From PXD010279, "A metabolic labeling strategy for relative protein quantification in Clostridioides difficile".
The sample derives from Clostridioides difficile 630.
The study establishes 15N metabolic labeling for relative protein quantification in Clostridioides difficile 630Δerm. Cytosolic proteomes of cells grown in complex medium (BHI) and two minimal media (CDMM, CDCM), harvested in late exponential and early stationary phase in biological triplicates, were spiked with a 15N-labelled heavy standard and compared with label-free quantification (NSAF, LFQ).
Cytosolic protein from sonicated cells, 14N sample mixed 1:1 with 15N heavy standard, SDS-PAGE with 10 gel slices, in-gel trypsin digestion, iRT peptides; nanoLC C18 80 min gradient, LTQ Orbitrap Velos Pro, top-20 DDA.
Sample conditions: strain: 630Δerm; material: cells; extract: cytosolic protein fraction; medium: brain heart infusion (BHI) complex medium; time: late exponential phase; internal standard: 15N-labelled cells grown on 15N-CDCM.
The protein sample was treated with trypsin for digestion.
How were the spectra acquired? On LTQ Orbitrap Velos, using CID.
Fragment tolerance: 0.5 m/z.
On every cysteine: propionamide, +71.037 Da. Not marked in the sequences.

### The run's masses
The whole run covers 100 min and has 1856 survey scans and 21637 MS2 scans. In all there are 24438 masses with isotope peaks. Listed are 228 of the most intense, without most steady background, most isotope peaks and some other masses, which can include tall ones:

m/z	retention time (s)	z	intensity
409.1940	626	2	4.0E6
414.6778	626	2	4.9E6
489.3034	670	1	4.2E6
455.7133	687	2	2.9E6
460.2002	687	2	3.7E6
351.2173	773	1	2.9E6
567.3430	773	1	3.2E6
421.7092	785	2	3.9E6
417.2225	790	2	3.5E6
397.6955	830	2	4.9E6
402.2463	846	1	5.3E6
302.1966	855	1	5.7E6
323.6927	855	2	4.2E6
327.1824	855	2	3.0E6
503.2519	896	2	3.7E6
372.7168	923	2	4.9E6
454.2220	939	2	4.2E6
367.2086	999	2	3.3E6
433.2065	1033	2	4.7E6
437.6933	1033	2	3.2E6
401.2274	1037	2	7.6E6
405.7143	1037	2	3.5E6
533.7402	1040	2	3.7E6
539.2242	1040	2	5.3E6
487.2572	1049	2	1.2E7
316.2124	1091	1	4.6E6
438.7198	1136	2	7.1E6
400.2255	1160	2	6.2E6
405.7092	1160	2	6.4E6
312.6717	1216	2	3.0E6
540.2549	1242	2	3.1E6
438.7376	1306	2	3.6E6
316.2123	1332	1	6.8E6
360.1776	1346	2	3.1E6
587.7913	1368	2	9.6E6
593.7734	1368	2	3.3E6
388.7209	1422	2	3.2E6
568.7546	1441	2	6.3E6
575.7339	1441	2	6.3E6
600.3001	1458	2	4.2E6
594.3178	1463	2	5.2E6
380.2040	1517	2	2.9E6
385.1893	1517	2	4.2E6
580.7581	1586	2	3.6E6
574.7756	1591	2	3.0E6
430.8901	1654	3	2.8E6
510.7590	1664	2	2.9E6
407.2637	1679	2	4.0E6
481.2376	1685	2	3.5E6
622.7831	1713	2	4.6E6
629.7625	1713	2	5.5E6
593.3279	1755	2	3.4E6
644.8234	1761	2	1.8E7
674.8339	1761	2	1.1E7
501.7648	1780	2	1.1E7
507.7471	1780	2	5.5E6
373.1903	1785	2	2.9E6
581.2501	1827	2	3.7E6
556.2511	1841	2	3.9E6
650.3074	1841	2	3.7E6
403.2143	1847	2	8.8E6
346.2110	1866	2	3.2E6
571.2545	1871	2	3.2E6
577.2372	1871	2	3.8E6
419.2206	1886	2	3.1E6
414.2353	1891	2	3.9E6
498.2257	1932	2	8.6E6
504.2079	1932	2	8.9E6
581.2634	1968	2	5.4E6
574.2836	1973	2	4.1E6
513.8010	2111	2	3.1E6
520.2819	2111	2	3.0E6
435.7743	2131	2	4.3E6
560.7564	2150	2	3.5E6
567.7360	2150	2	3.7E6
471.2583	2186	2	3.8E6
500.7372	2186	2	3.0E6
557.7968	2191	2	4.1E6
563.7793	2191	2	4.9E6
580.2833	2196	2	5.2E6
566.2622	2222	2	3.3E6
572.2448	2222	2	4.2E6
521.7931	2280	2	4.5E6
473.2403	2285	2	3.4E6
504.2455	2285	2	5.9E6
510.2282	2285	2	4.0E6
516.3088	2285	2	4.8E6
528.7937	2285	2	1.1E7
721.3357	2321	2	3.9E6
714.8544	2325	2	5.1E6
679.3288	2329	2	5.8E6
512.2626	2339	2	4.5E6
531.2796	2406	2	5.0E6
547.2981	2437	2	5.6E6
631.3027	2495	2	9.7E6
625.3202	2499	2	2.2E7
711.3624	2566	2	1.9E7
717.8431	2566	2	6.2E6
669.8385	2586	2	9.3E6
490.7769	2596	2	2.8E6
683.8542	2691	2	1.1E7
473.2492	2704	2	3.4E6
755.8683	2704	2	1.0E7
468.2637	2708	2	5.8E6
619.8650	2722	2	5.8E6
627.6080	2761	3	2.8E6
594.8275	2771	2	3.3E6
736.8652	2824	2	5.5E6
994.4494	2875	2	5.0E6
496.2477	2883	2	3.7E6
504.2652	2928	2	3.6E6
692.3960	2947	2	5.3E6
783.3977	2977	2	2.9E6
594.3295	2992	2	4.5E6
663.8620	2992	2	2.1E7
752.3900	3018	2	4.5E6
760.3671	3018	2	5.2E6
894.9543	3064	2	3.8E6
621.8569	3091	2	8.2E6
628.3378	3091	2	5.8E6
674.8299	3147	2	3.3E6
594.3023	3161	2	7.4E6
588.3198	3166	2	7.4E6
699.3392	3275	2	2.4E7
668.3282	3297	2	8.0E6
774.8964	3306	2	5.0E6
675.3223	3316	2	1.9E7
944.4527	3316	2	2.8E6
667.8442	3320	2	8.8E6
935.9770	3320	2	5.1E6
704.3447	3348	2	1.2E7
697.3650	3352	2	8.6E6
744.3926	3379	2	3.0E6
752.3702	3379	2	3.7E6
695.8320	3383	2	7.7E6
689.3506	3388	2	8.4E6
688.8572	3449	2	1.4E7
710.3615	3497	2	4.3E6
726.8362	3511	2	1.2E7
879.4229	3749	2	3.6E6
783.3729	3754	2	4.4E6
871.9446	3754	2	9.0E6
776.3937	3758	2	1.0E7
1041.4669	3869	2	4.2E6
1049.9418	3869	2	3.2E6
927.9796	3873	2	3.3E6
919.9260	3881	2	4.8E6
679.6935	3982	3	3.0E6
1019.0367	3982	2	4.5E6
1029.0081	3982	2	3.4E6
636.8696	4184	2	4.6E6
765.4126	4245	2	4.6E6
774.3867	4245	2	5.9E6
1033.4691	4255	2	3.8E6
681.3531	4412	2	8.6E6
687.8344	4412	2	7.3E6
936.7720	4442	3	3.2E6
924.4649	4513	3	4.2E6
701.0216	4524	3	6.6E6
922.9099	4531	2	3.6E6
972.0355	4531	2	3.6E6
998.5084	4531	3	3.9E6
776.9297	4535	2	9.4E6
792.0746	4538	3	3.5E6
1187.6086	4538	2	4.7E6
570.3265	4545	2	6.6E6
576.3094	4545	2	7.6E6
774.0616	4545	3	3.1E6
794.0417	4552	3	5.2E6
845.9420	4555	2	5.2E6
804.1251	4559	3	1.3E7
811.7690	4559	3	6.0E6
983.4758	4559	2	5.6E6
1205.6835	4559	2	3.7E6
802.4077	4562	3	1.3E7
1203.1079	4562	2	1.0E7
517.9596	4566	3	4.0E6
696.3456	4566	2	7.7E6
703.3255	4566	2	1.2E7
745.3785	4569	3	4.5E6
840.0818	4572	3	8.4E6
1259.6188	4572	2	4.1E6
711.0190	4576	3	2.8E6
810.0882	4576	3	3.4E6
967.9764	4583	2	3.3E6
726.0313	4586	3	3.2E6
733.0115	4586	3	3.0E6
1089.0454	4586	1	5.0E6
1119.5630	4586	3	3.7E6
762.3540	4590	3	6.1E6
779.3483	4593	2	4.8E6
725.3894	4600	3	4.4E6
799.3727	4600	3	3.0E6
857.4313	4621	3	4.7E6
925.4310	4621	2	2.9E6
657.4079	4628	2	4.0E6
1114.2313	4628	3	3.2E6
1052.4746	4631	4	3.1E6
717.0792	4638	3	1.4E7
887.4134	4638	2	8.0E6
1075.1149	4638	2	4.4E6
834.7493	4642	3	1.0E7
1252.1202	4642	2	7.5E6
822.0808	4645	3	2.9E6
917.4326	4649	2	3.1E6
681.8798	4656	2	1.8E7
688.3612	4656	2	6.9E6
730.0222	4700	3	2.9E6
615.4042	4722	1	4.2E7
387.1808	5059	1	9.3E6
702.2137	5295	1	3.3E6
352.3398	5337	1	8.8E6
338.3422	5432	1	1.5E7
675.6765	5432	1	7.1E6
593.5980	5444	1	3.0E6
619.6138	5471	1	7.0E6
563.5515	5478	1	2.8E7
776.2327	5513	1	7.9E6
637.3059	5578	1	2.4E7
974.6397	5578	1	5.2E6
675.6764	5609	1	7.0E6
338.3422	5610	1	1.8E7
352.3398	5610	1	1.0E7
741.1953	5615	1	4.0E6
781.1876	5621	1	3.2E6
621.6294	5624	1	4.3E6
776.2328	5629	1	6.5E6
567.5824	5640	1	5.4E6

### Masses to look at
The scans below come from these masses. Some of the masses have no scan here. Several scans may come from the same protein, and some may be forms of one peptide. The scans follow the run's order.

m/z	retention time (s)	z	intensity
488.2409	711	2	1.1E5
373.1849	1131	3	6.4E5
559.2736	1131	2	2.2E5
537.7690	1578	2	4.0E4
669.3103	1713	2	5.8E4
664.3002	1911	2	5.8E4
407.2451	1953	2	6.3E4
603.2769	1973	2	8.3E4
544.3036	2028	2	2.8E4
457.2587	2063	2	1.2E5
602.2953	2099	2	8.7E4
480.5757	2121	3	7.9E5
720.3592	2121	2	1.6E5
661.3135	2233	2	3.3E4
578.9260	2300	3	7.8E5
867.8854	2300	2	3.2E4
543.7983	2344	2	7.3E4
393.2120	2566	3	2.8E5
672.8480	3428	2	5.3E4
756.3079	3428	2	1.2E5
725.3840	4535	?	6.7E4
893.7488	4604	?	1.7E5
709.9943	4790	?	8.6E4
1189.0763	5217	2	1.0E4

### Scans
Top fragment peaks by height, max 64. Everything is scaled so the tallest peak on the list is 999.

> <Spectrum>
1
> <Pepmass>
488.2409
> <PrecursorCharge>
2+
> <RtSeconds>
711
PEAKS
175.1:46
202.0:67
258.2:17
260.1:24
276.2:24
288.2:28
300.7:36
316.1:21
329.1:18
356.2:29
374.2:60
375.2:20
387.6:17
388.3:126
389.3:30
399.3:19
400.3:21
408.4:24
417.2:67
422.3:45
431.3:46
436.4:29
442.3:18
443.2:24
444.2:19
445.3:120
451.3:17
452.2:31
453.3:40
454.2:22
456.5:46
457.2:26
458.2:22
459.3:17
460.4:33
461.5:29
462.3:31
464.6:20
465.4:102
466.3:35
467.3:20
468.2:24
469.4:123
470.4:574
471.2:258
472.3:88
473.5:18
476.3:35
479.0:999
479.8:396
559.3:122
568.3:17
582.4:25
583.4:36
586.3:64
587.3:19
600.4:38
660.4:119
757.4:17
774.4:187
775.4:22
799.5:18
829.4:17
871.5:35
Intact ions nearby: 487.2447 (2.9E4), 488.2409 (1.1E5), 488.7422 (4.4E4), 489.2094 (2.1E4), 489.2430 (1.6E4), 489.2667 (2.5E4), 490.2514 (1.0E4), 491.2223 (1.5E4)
Identified fragments:
- 202.0: b(2)
- 276.2: y(2)
- 288.2: a(3)
- 316.1: b(3)
- 375.2: y(3)
- 400.3: b(4)-NH3
- 417.2: b(4)
- 431.3: y(8)^2
- 472.3: y(4)
- 473.5: y(4)+i
- 479.0: parent-H2O^2
- 559.3: y(5)
- 583.4: b(6)-H2O
- 660.4: y(6)
- 774.4: y(7)
- 775.4: y(7)+i
- 829.4: b(8)
Peptide: NSNTSPVEK
Confidence: 0.99

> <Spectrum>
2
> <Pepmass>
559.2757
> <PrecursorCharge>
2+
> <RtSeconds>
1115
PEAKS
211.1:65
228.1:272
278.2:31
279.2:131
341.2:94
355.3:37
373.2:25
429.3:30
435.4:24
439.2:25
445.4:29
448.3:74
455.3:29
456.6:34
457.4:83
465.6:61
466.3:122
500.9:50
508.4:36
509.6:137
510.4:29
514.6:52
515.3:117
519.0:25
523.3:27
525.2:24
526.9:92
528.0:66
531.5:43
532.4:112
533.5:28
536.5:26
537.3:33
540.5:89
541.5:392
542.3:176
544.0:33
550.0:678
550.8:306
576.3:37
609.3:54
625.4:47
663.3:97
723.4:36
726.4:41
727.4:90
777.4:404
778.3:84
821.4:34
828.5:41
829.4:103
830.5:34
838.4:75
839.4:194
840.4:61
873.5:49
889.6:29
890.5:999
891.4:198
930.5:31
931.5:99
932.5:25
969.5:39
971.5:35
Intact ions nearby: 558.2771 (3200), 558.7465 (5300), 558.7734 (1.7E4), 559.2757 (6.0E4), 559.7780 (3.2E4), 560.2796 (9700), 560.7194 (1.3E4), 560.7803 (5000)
Identified fragments:
- 211.1: b(2)-NH3
- 228.1: b(2)
- 341.2: b(3)
- 455.3: b(4)
- 509.6: y(9)^2
- 525.2: b(5)-NH3
- 542.3: b(5)
- 550.0: parent-H2O^2
- 576.3: y(5)
- 663.3: y(6)
- 777.4: y(7)
- 778.3: y(7)+i
- 873.5: y(8)-NH3
- 890.5: y(8)
- 891.4: y(8)+i
- 971.5: b(9)
Peptide: VQINSNDAEK
Confidence: 0.99

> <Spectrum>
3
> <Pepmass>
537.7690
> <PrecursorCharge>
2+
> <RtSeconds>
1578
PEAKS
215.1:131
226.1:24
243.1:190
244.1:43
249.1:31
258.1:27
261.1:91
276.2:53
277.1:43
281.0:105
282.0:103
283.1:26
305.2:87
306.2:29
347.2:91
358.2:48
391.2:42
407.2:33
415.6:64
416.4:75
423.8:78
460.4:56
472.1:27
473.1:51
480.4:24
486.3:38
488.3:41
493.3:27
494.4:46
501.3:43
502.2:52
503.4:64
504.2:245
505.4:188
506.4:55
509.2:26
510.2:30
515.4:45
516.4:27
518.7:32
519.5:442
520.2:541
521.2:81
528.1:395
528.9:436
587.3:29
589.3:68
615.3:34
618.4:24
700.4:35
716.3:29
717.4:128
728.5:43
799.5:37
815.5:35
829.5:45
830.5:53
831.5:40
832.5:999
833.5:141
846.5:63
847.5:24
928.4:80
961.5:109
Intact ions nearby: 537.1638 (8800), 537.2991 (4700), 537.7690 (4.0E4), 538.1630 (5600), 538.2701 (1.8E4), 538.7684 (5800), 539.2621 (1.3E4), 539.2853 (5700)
Identified fragments:
- 215.1: a(2)
- 243.1: b(2)
- 276.2: y(2)
- 347.2: y(3)
- 358.2: b(3)
- 486.3: b(4)
- 528.9: parent-H2O^2
- 587.3: a(5)
- 589.3: y(5)
- 615.3: b(5)
- 717.4: y(6)
- 728.5: b(6)
- 799.5: b(7)
- 832.5: y(7)
- 833.5: y(7)+i
- 928.4: b(8)
- 961.5: y(8)
Peptide: LEDQELAEK
Confidence: 0.99

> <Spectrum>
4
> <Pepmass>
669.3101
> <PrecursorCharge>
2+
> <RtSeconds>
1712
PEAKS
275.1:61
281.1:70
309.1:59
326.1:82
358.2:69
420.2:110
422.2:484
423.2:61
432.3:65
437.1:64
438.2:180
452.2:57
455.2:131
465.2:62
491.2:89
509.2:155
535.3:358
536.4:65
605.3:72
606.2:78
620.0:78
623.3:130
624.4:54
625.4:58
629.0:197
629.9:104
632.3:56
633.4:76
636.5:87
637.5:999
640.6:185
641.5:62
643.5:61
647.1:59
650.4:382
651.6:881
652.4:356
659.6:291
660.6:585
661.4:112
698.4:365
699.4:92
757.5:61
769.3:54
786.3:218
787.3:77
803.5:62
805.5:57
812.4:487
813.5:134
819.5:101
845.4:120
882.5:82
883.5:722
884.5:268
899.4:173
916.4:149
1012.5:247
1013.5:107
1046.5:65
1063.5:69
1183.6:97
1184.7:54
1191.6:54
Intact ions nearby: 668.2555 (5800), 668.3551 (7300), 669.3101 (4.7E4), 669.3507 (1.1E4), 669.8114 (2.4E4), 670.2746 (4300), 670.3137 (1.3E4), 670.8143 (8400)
Identified fragments:
- 275.1: y(2)
- 309.1: b(4)-NH3
- 326.1: b(4)
- 422.2: y(3)
- 423.2: y(3)+i
- 437.1: b(5)-H2O
- 438.2: b(5)-NH3
- 455.2: b(5)
- 509.2: b(6)-NH3
- 535.3: y(4)
- 536.4: y(4)+i
- 623.3: b(7)-NH3
- 624.4: b(7)-NH3+i
- 660.6: parent-H2O^2
- 698.4: y(5)
- 699.4: y(5)+i
- 786.3: b(8)-NH3
- 787.3: b(8)-NH3+i
- 812.4: y(6)
- 813.5: y(6)+i
- 883.5: y(7)
- 884.5: y(7)+i
- 899.4: b(9)-NH3
- 916.4: b(9)
- 1012.5: y(8)
- 1013.5: y(8)+i
- 1046.5: b(10)-NH3
- 1063.5: b(10)
- 1183.6: y(10)
- 1184.7: y(10)+i
- 1191.6: b(11)
Peptide: GPGNEANYIM[Oxidation]QK
Confidence: 0.99

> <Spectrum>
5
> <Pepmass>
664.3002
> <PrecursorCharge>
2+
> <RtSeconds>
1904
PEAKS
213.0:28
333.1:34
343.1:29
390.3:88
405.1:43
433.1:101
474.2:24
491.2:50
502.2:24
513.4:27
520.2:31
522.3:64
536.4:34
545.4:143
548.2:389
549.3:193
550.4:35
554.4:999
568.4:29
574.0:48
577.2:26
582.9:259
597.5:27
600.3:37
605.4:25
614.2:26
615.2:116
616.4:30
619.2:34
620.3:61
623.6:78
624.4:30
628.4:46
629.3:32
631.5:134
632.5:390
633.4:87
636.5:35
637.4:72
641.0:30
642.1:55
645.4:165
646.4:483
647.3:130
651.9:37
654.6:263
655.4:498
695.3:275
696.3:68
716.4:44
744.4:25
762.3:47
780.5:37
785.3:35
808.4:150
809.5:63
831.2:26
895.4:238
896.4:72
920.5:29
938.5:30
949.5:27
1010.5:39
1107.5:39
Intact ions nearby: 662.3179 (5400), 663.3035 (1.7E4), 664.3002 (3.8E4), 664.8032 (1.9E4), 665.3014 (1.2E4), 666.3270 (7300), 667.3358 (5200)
Identified fragments:
- 333.1: y(3)
- 390.3: y(4)
- 433.1: b(4)
- 474.2: y(5)-NH3
- 491.2: y(5)
- 502.2: b(5)-H2O
- 520.2: b(5)
- 545.4: y(11)-H2O^2
- 548.2: y(6)
- 554.4: y(11)^2
- 582.9: y(12)^2
- 615.2: b(6)-H2O
- 616.4: b(6)-H2O+i
- 655.4: parent-H2O^2
- 695.3: y(7)
- 696.3: y(7)+i
- 762.3: b(7)-H2O
- 780.5: b(7)
- 808.4: y(8)
- 809.5: y(8)+i
- 895.4: y(9)
- 896.4: y(9)+i
- 920.5: b(9)-H2O
- 938.5: b(9)
- 1010.5: y(10)
- 1107.5: y(11)
Peptide: YGPDSIM[Oxidation]GTGSAR
Confidence: 0.99

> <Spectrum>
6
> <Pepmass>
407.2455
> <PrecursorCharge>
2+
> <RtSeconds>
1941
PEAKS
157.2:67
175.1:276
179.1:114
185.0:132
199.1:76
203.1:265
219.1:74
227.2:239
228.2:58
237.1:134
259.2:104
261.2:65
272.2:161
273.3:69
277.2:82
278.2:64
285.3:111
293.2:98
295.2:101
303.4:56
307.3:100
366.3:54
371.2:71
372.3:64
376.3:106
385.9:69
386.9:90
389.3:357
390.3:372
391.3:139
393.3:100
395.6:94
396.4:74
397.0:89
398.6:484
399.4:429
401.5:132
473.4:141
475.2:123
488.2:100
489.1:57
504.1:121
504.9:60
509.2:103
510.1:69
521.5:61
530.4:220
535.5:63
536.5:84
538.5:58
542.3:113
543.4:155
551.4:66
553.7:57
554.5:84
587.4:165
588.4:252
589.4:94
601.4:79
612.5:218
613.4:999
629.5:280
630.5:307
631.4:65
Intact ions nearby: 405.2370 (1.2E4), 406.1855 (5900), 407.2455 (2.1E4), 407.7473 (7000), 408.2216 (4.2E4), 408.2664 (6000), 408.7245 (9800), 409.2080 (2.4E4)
Identified fragments:
- 157.2: y(1)-H2O
- 175.1: y(1)
- 199.1: a(2)
- 227.2: b(2)
- 272.2: y(2)
- 398.6: parent-H2O^2
- 488.2: y(4)
- 542.3: b(5)
- 587.4: y(5)
Peptide: LIVTDPR
Confidence: 0.70

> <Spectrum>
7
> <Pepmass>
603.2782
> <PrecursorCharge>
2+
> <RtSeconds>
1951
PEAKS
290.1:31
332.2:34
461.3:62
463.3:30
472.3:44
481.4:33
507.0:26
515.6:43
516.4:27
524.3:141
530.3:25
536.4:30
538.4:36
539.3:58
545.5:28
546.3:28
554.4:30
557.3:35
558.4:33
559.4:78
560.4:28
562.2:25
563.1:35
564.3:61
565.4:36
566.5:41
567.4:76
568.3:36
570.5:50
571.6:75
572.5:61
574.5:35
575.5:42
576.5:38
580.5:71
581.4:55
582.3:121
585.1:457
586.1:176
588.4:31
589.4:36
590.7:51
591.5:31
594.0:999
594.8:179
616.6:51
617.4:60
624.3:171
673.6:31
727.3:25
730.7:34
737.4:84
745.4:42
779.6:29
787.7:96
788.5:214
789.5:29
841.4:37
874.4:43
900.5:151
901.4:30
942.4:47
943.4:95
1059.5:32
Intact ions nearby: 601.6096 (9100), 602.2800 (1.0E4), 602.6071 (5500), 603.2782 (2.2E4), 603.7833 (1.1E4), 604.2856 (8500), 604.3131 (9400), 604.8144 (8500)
Identified fragments:
- 332.2: y(3)
- 461.3: y(4)
- 524.3: y(8)^2
- 564.3: b(5)-H2O
- 582.3: b(5)
- 594.0: parent-H2O^2
- 624.3: y(5)
- 727.3: b(6)-H2O
- 737.4: y(6)
- 745.4: b(6)
- 874.4: b(7)
- 900.5: y(7)
- 901.4: y(7)+i
- 1059.5: b(9)
Peptide: GTM[Oxidation]YLYEGQK
Confidence: 0.99

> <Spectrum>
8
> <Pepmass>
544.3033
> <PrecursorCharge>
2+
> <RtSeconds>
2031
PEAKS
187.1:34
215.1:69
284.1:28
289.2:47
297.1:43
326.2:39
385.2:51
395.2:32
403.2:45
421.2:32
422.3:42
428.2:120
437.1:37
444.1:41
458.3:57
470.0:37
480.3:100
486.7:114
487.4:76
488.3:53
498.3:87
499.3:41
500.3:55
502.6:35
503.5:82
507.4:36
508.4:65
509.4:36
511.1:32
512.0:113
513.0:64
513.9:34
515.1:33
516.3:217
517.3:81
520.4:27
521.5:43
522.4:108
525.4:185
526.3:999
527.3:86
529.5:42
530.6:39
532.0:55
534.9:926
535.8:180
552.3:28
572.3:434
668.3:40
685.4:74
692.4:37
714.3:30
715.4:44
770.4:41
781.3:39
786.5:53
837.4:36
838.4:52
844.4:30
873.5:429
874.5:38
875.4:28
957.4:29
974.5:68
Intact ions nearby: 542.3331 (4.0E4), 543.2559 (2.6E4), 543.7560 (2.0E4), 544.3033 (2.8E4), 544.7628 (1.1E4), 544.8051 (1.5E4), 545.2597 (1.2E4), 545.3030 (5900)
Identified fragments:
- 187.1: a(2)
- 215.1: b(2)
- 284.1: b(3)-H2O
- 385.2: b(4)-H2O
- 403.2: b(4)
- 428.2: y(8)-H2O^2
- 458.3: y(4)-NH3
- 498.3: b(5)-H2O
- 516.3: b(5)
- 517.3: b(5)+i
- 534.9: parent-H2O^2
- 572.3: y(5)
- 685.4: y(6)
- 786.5: y(7)
- 873.5: y(8)
- 874.5: y(8)+i
- 974.5: y(9)
Peptide: ITSTLPDVNK
Confidence: 0.99

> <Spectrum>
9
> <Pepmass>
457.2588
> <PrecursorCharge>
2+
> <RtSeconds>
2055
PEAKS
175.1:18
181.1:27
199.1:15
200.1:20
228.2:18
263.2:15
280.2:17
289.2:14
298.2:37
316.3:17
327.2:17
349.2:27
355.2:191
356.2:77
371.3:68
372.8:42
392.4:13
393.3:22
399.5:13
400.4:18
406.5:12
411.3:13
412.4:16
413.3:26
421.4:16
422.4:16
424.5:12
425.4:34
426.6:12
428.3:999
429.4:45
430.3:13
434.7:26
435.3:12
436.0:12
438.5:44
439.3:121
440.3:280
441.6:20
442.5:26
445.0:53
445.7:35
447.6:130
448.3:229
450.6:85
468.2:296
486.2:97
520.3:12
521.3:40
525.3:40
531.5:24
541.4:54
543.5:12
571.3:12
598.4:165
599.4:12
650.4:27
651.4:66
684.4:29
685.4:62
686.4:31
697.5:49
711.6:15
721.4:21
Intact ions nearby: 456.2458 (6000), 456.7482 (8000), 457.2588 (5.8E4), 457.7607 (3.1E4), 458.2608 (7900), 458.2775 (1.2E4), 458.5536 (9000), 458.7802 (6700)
Identified fragments:
- 298.2: b(3)-H2O
- 349.2: y(7)^2
- 355.2: b(4)-H2O
- 371.3: y(3)
- 428.3: y(4)
- 429.4: y(4)+i
- 448.3: parent-H2O^2
- 468.2: b(5)-H2O
- 486.2: b(5)
- 525.3: b(6)-H2O
- 541.4: y(5)
- 598.4: y(6)
- 599.4: y(6)+i
- 697.5: y(7)
- 721.4: b(8)-H2O
Peptide: ESVGIGPVR
Confidence: 0.99

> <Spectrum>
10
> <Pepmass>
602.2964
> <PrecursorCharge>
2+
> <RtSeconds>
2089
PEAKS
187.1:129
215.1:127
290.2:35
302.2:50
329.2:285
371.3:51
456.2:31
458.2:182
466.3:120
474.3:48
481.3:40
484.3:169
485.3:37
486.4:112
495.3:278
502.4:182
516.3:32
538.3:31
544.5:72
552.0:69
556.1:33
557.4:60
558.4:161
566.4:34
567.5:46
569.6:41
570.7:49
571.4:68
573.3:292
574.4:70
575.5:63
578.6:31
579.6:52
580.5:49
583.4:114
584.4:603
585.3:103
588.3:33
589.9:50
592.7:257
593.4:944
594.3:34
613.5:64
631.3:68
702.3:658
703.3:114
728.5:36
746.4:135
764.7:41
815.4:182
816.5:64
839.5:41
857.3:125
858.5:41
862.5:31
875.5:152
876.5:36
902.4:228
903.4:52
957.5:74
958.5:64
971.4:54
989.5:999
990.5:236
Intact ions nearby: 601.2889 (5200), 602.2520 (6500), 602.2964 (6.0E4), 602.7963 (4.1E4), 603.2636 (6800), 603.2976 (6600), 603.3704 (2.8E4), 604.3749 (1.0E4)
Identified fragments:
- 187.1: a(2)
- 215.1: b(2)
- 302.2: b(3)
- 329.2: y(3)
- 371.3: b(4)-H2O
- 458.2: y(4)
- 474.3: a(5)
- 484.3: b(5)-H2O
- 485.3: b(5)-H2O+i
- 486.4: y(9)-H2O^2
- 495.3: y(9)^2
- 502.4: b(5)
- 573.3: y(5)
- 574.4: y(5)+i
- 593.4: parent-H2O^2
- 631.3: b(6)
- 702.3: y(6)
- 703.3: y(6)+i
- 746.4: b(7)
- 815.4: y(7)
- 816.5: y(7)+i
- 857.3: b(8)-H2O
- 858.5: b(8)-H2O+i
- 875.5: b(8)
- 876.5: b(8)+i
- 902.4: y(8)
- 903.4: y(8)+i
- 971.4: y(9)-H2O
- 989.5: y(9)
- 990.5: y(9)+i
Peptide: TLSSLEDEPGR
Confidence: 0.99

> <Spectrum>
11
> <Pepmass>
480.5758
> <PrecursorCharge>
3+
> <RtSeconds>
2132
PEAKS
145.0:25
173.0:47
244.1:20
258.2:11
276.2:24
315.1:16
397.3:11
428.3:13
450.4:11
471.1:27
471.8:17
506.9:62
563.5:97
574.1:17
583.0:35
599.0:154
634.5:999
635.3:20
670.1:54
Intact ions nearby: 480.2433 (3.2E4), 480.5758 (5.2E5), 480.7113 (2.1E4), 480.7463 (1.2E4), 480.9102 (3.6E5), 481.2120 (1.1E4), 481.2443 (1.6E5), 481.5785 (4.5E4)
Identified fragments:
- 145.0: a(2)
- 173.0: b(2)
- 244.1: b(3)
- 276.2: y(2)
- 315.1: b(4)
- 506.9: y(8)^2
- 563.5: y(9)^2
- 583.0: b(11)^2
- 599.0: y(10)^2
- 634.5: y(11)^2
- 670.1: y(12)^2
Peptide: TAAAIIEQHNDEK
Confidence: 0.99

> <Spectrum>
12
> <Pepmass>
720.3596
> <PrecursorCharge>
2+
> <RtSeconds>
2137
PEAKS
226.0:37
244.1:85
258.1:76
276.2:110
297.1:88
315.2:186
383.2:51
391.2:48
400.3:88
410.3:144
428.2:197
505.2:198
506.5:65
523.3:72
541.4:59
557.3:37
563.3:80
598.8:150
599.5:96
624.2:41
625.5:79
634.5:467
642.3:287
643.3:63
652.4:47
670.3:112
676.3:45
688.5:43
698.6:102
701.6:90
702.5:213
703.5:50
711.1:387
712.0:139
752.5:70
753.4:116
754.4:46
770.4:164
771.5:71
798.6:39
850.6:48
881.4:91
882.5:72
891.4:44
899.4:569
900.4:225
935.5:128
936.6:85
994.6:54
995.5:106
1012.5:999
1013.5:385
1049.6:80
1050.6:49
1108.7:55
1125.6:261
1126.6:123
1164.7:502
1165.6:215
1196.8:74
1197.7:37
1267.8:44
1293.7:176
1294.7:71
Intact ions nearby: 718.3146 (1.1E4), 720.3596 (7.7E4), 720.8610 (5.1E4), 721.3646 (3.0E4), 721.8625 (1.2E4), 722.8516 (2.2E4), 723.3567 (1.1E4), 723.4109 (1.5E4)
The same neutral mass as scan 11, at another charge and at about the same time. The peaks in common include scan 11's b(3), b(4), y(2), y(9)^2, y(10)^2 and y(11)^2.
Identified fragments:
- 244.1: b(3)
- 258.1: y(2)-H2O
- 276.2: y(2)
- 297.1: b(4)-H2O
- 315.2: b(4)
- 391.2: y(3)
- 400.3: a(5)
- 410.3: b(5)-H2O
- 428.2: b(5)
- 505.2: y(4)
- 523.3: b(6)-H2O
- 541.4: b(6)
- 563.3: y(9)^2
- 598.8: y(10)^2
- 624.2: y(5)-H2O
- 634.5: y(11)^2
- 642.3: y(5)
- 643.3: y(5)+i
- 652.4: b(7)-H2O
- 711.1: parent-H2O^2
- 752.5: y(6)-H2O
- 753.4: y(6)-NH3
- 754.4: y(6)-NH3+i
- 770.4: y(6)
- 771.5: y(6)+i
- 798.6: b(8)
- 881.4: y(7)-H2O
- 899.4: y(7)
- 900.4: y(7)+i
- 935.5: b(9)
- 936.6: b(9)+i
- 994.6: y(8)-H2O
- 995.5: y(8)-NH3
- 1012.5: y(8)
- 1013.5: y(8)+i
- 1049.6: b(10)
- 1050.6: b(10)+i
- 1108.7: y(9)-NH3
- 1125.6: y(9)
- 1126.6: y(9)+i
- 1164.7: b(11)
- 1165.6: b(11)+i
- 1267.8: y(11)
- 1293.7: b(12)
- 1294.7: b(12)+i
Peptide: TAAAIIEQHNDEK
Confidence: 0.99

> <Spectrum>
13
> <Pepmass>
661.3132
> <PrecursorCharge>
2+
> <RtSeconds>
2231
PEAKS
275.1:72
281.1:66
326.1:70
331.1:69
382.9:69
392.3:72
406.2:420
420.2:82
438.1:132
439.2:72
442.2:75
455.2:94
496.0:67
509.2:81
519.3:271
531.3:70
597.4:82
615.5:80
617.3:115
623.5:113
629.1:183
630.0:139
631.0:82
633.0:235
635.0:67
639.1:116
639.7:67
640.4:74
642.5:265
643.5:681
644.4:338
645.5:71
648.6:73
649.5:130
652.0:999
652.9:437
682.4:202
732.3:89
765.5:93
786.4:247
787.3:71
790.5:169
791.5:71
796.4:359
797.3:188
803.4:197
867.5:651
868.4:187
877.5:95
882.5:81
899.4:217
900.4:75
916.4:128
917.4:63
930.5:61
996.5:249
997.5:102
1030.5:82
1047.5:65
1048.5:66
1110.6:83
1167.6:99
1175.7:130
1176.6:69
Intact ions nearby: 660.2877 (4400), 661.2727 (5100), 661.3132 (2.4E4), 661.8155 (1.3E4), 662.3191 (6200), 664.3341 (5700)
Against scan 4, the neutral mass is about 15.99 Da lighter. Shared peaks include that scan's b(4), b(5), b(9) and y(2). Shifted by that mass: scan 4's b(10) to 1047.5, b(11) to 1175.7, y(3) to 406.2, y(4) to 519.3, y(5) to 682.4.
Identified fragments:
- 275.1: y(2)
- 326.1: b(4)
- 406.2: y(3)
- 438.1: b(5)-NH3
- 455.2: b(5)
- 509.2: b(6)-NH3
- 519.3: y(4)
- 633.0: y(11)^2
- 640.4: b(7)
- 652.0: parent-H2O^2
- 682.4: y(5)
- 786.4: b(8)-NH3
- 787.3: b(8)-NH3+i
- 796.4: y(6)
- 797.3: y(6)+i
- 803.4: b(8)
- 867.5: y(7)
- 868.4: y(7)+i
- 899.4: b(9)-NH3
- 900.4: b(9)-NH3+i
- 916.4: b(9)
- 917.4: b(9)+i
- 996.5: y(8)
- 997.5: y(8)+i
- 1047.5: b(10)
- 1110.6: y(9)
- 1167.6: y(10)
- 1175.7: b(11)
- 1176.6: b(11)+i
Peptide: GPGNEANYIMQK
Confidence: 0.99

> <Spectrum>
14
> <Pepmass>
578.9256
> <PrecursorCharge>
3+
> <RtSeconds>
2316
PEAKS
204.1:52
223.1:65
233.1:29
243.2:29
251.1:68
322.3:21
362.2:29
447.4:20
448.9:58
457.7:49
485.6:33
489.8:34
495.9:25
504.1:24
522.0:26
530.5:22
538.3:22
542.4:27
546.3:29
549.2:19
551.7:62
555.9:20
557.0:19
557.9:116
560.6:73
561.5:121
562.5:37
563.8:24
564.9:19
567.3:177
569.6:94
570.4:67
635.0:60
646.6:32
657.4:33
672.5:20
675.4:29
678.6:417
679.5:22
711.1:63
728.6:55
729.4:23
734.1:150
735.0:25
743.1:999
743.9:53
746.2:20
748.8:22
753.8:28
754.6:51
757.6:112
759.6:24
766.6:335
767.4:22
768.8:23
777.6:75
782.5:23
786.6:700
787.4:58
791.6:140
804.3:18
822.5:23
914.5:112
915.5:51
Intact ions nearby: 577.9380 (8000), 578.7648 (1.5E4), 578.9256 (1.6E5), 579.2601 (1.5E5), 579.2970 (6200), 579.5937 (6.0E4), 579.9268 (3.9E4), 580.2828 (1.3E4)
Identified fragments:
- 204.1: y(2)
- 223.1: a(2)
- 233.1: b(2)-H2O
- 251.1: b(2)
- 561.5: y(10)^2
- 635.0: y(11)^2
- 657.4: y(6)-H2O
- 675.4: y(6)
- 678.6: y(12)^2
- 734.1: y(13)-H2O^2
- 743.1: y(13)^2
- 766.6: b(13)^2
- 786.6: y(14)^2
- 822.5: y(7)
Peptide: YSESM[Oxidation]NANFIDKDGK
Confidence: 0.99

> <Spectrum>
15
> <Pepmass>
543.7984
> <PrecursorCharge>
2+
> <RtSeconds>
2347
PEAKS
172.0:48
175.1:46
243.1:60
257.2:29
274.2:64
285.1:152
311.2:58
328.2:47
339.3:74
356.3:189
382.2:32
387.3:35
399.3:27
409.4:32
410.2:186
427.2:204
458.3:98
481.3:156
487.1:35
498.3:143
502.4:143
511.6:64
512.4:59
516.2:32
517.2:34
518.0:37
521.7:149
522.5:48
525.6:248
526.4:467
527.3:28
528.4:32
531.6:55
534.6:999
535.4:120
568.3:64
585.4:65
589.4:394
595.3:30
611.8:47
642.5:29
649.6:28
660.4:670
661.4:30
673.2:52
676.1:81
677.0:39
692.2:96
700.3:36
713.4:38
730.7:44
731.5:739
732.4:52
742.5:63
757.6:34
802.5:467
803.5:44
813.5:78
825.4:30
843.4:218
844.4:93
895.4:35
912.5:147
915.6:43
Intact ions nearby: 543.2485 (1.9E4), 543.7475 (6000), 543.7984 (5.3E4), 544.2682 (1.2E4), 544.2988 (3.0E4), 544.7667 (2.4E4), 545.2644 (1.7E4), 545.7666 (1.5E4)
Identified fragments:
- 175.1: y(1)
- 274.2: y(2)
- 285.1: b(3)
- 328.2: a(4)
- 339.3: b(4)-NH3
- 356.3: b(4)
- 387.3: y(3)
- 399.3: a(5)
- 410.2: b(5)-NH3
- 427.2: b(5)
- 458.3: y(9)^2
- 481.3: b(6)-NH3
- 498.3: b(6)
- 502.4: y(4)
- 534.6: parent-H2O^2
- 568.3: b(7)-NH3
- 585.4: b(7)
- 589.4: y(5)
- 642.5: y(6)-H2O
- 660.4: y(6)
- 661.4: y(6)+i
- 713.4: y(7)-H2O
- 731.5: y(7)
- 732.4: y(7)+i
- 802.5: y(8)
- 803.5: y(8)+i
- 813.5: b(9)
- 895.4: b(10)-NH3
- 912.5: b(10)
- 915.6: y(9)
Peptide: GNLAAASDIVR
Confidence: 0.99

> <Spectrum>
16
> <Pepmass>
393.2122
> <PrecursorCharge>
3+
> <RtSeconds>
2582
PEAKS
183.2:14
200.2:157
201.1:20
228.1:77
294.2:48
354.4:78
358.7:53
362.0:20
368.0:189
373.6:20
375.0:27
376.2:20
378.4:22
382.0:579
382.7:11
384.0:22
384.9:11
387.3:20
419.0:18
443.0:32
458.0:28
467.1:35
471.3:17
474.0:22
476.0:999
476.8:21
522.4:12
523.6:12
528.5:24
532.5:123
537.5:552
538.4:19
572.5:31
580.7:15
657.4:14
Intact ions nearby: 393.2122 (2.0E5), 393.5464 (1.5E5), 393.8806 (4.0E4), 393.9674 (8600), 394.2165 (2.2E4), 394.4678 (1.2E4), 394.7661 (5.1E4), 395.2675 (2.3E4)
Identified fragments:
- 200.2: a(2)
- 228.1: b(2)
- 294.2: y(2)
- 354.4: y(6)^2
- 378.4: b(7)^2
- 476.0: y(8)^2
- 532.5: y(9)^2
Peptide: NINEGKVEFK
Confidence: 0.99

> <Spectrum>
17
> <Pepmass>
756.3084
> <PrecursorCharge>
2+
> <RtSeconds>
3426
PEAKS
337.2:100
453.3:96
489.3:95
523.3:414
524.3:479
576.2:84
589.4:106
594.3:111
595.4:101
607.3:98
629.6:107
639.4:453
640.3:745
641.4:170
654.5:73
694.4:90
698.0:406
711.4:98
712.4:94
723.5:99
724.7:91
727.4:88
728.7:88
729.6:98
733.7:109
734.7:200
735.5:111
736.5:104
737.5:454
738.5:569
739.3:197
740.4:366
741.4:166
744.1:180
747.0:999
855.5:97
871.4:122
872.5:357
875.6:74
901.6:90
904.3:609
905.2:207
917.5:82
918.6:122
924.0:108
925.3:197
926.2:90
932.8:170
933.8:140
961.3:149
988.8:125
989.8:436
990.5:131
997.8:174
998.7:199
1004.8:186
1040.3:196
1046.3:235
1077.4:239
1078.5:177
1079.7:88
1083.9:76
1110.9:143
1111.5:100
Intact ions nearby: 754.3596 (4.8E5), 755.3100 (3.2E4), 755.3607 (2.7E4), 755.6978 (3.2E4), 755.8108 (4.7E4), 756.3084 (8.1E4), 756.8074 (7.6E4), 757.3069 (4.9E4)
Identified fragments: none made
Peptide: no peptide assigned

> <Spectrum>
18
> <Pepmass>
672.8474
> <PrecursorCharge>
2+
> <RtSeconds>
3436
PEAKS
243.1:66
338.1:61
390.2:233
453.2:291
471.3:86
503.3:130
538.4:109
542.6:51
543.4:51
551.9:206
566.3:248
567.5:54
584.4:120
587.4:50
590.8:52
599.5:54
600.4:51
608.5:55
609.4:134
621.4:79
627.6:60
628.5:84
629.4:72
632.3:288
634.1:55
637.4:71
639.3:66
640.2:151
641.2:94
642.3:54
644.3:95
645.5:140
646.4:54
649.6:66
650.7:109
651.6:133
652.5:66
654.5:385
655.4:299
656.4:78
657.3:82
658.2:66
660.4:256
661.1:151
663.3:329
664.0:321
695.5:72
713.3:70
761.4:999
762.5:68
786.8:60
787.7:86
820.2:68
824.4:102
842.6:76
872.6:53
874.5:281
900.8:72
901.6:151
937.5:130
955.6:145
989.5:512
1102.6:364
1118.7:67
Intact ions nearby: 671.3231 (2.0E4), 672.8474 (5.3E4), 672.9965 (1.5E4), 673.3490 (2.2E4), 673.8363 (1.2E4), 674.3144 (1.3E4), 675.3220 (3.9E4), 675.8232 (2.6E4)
Identified fragments:
- 243.1: b(2)
- 390.2: y(3)
- 453.2: b(4)-H2O
- 471.3: b(4)
- 503.3: y(4)
- 551.9: y(9)^2
- 566.3: b(5)-H2O
- 567.5: b(5)-H2O+i
- 584.4: b(5)
- 608.5: y(10)^2
- 632.3: y(5)
- 695.5: b(6)-H2O
- 713.3: b(6)
- 761.4: y(6)
- 762.5: y(6)+i
- 824.4: b(7)-H2O
- 874.5: y(7)
- 937.5: b(8)-H2O
- 955.6: b(8)
- 989.5: y(8)
- 1102.6: y(9)
Peptide: EIIDIEEINEK
Confidence: 0.99

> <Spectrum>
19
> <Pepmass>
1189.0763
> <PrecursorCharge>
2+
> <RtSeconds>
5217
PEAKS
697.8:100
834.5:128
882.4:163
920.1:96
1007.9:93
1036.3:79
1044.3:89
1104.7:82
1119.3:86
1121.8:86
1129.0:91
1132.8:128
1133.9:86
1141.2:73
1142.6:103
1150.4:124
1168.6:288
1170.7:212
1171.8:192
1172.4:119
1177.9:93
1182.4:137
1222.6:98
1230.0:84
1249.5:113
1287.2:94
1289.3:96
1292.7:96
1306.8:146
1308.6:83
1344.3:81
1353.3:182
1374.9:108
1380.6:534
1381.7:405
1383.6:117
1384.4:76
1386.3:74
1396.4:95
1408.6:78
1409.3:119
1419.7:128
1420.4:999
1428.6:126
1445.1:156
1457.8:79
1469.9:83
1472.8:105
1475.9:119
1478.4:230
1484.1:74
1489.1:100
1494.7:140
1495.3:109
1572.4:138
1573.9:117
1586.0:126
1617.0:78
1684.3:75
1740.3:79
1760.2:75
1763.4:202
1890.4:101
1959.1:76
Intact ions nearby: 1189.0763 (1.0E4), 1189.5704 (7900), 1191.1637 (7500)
Identified fragments: none made
Peptide: no confident match

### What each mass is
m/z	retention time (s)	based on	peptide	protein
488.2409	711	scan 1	NSNTSPVEK	tcdA
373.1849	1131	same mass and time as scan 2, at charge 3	VQINSNDAEK	fdhF
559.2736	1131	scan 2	VQINSNDAEK	fdhF
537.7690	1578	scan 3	LEDQELAEK	fdhF
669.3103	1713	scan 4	GPGNEANYIM[Oxidation]QK	fdhF
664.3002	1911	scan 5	YGPDSIM[Oxidation]GTGSAR	fdhF
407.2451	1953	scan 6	LIVTDPR (uncertain)	fdhF, if the peptide is right
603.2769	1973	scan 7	GTM[Oxidation]YLYEGQK	fdhF
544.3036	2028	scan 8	ITSTLPDVNK	tcdA
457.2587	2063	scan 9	ESVGIGPVR	fdhF
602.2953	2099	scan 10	TLSSLEDEPGR	fdhF
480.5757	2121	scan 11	TAAAIIEQHNDEK	proS1
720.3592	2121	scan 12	TAAAIIEQHNDEK	proS1
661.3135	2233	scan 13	GPGNEANYIMQK	fdhF
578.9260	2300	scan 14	YSESM[Oxidation]NANFIDKDGK	proS1
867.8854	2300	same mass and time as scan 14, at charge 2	YSESM[Oxidation]NANFIDKDGK	proS1
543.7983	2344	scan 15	GNLAAASDIVR	tcdA
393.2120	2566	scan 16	NINEGKVEFK	proS1
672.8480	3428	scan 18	EIIDIEEINEK	proS1
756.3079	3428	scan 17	unassigned	-
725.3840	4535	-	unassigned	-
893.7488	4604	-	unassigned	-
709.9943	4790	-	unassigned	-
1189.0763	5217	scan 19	unassigned	-

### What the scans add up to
- Scans 1, 8 and 15: 3 peptides of Toxin A (tcdA, P16154). These scans cover residues 87-95, 262-272 and 725-734 of its 2710 residues.
- Scans 2, 3, 4, 5, 7, 9, 10 and 13: 7 peptides of Formate dehydrogenase-H (Selenocysteine) (fdhF, Q180G2). These scans cover residues 97-121, 324-332, 538-547, 597-617 and 688-696 of its 714 residues. Scan 6 may belong here too.
- Scans 11, 12, 14, 16 and 18: 4 peptides of Proline--tRNA ligase 1 (proS1, Q18CD2). These scans cover residues 416-430, 446-458, 531-540 and 548-558 of its 571 residues.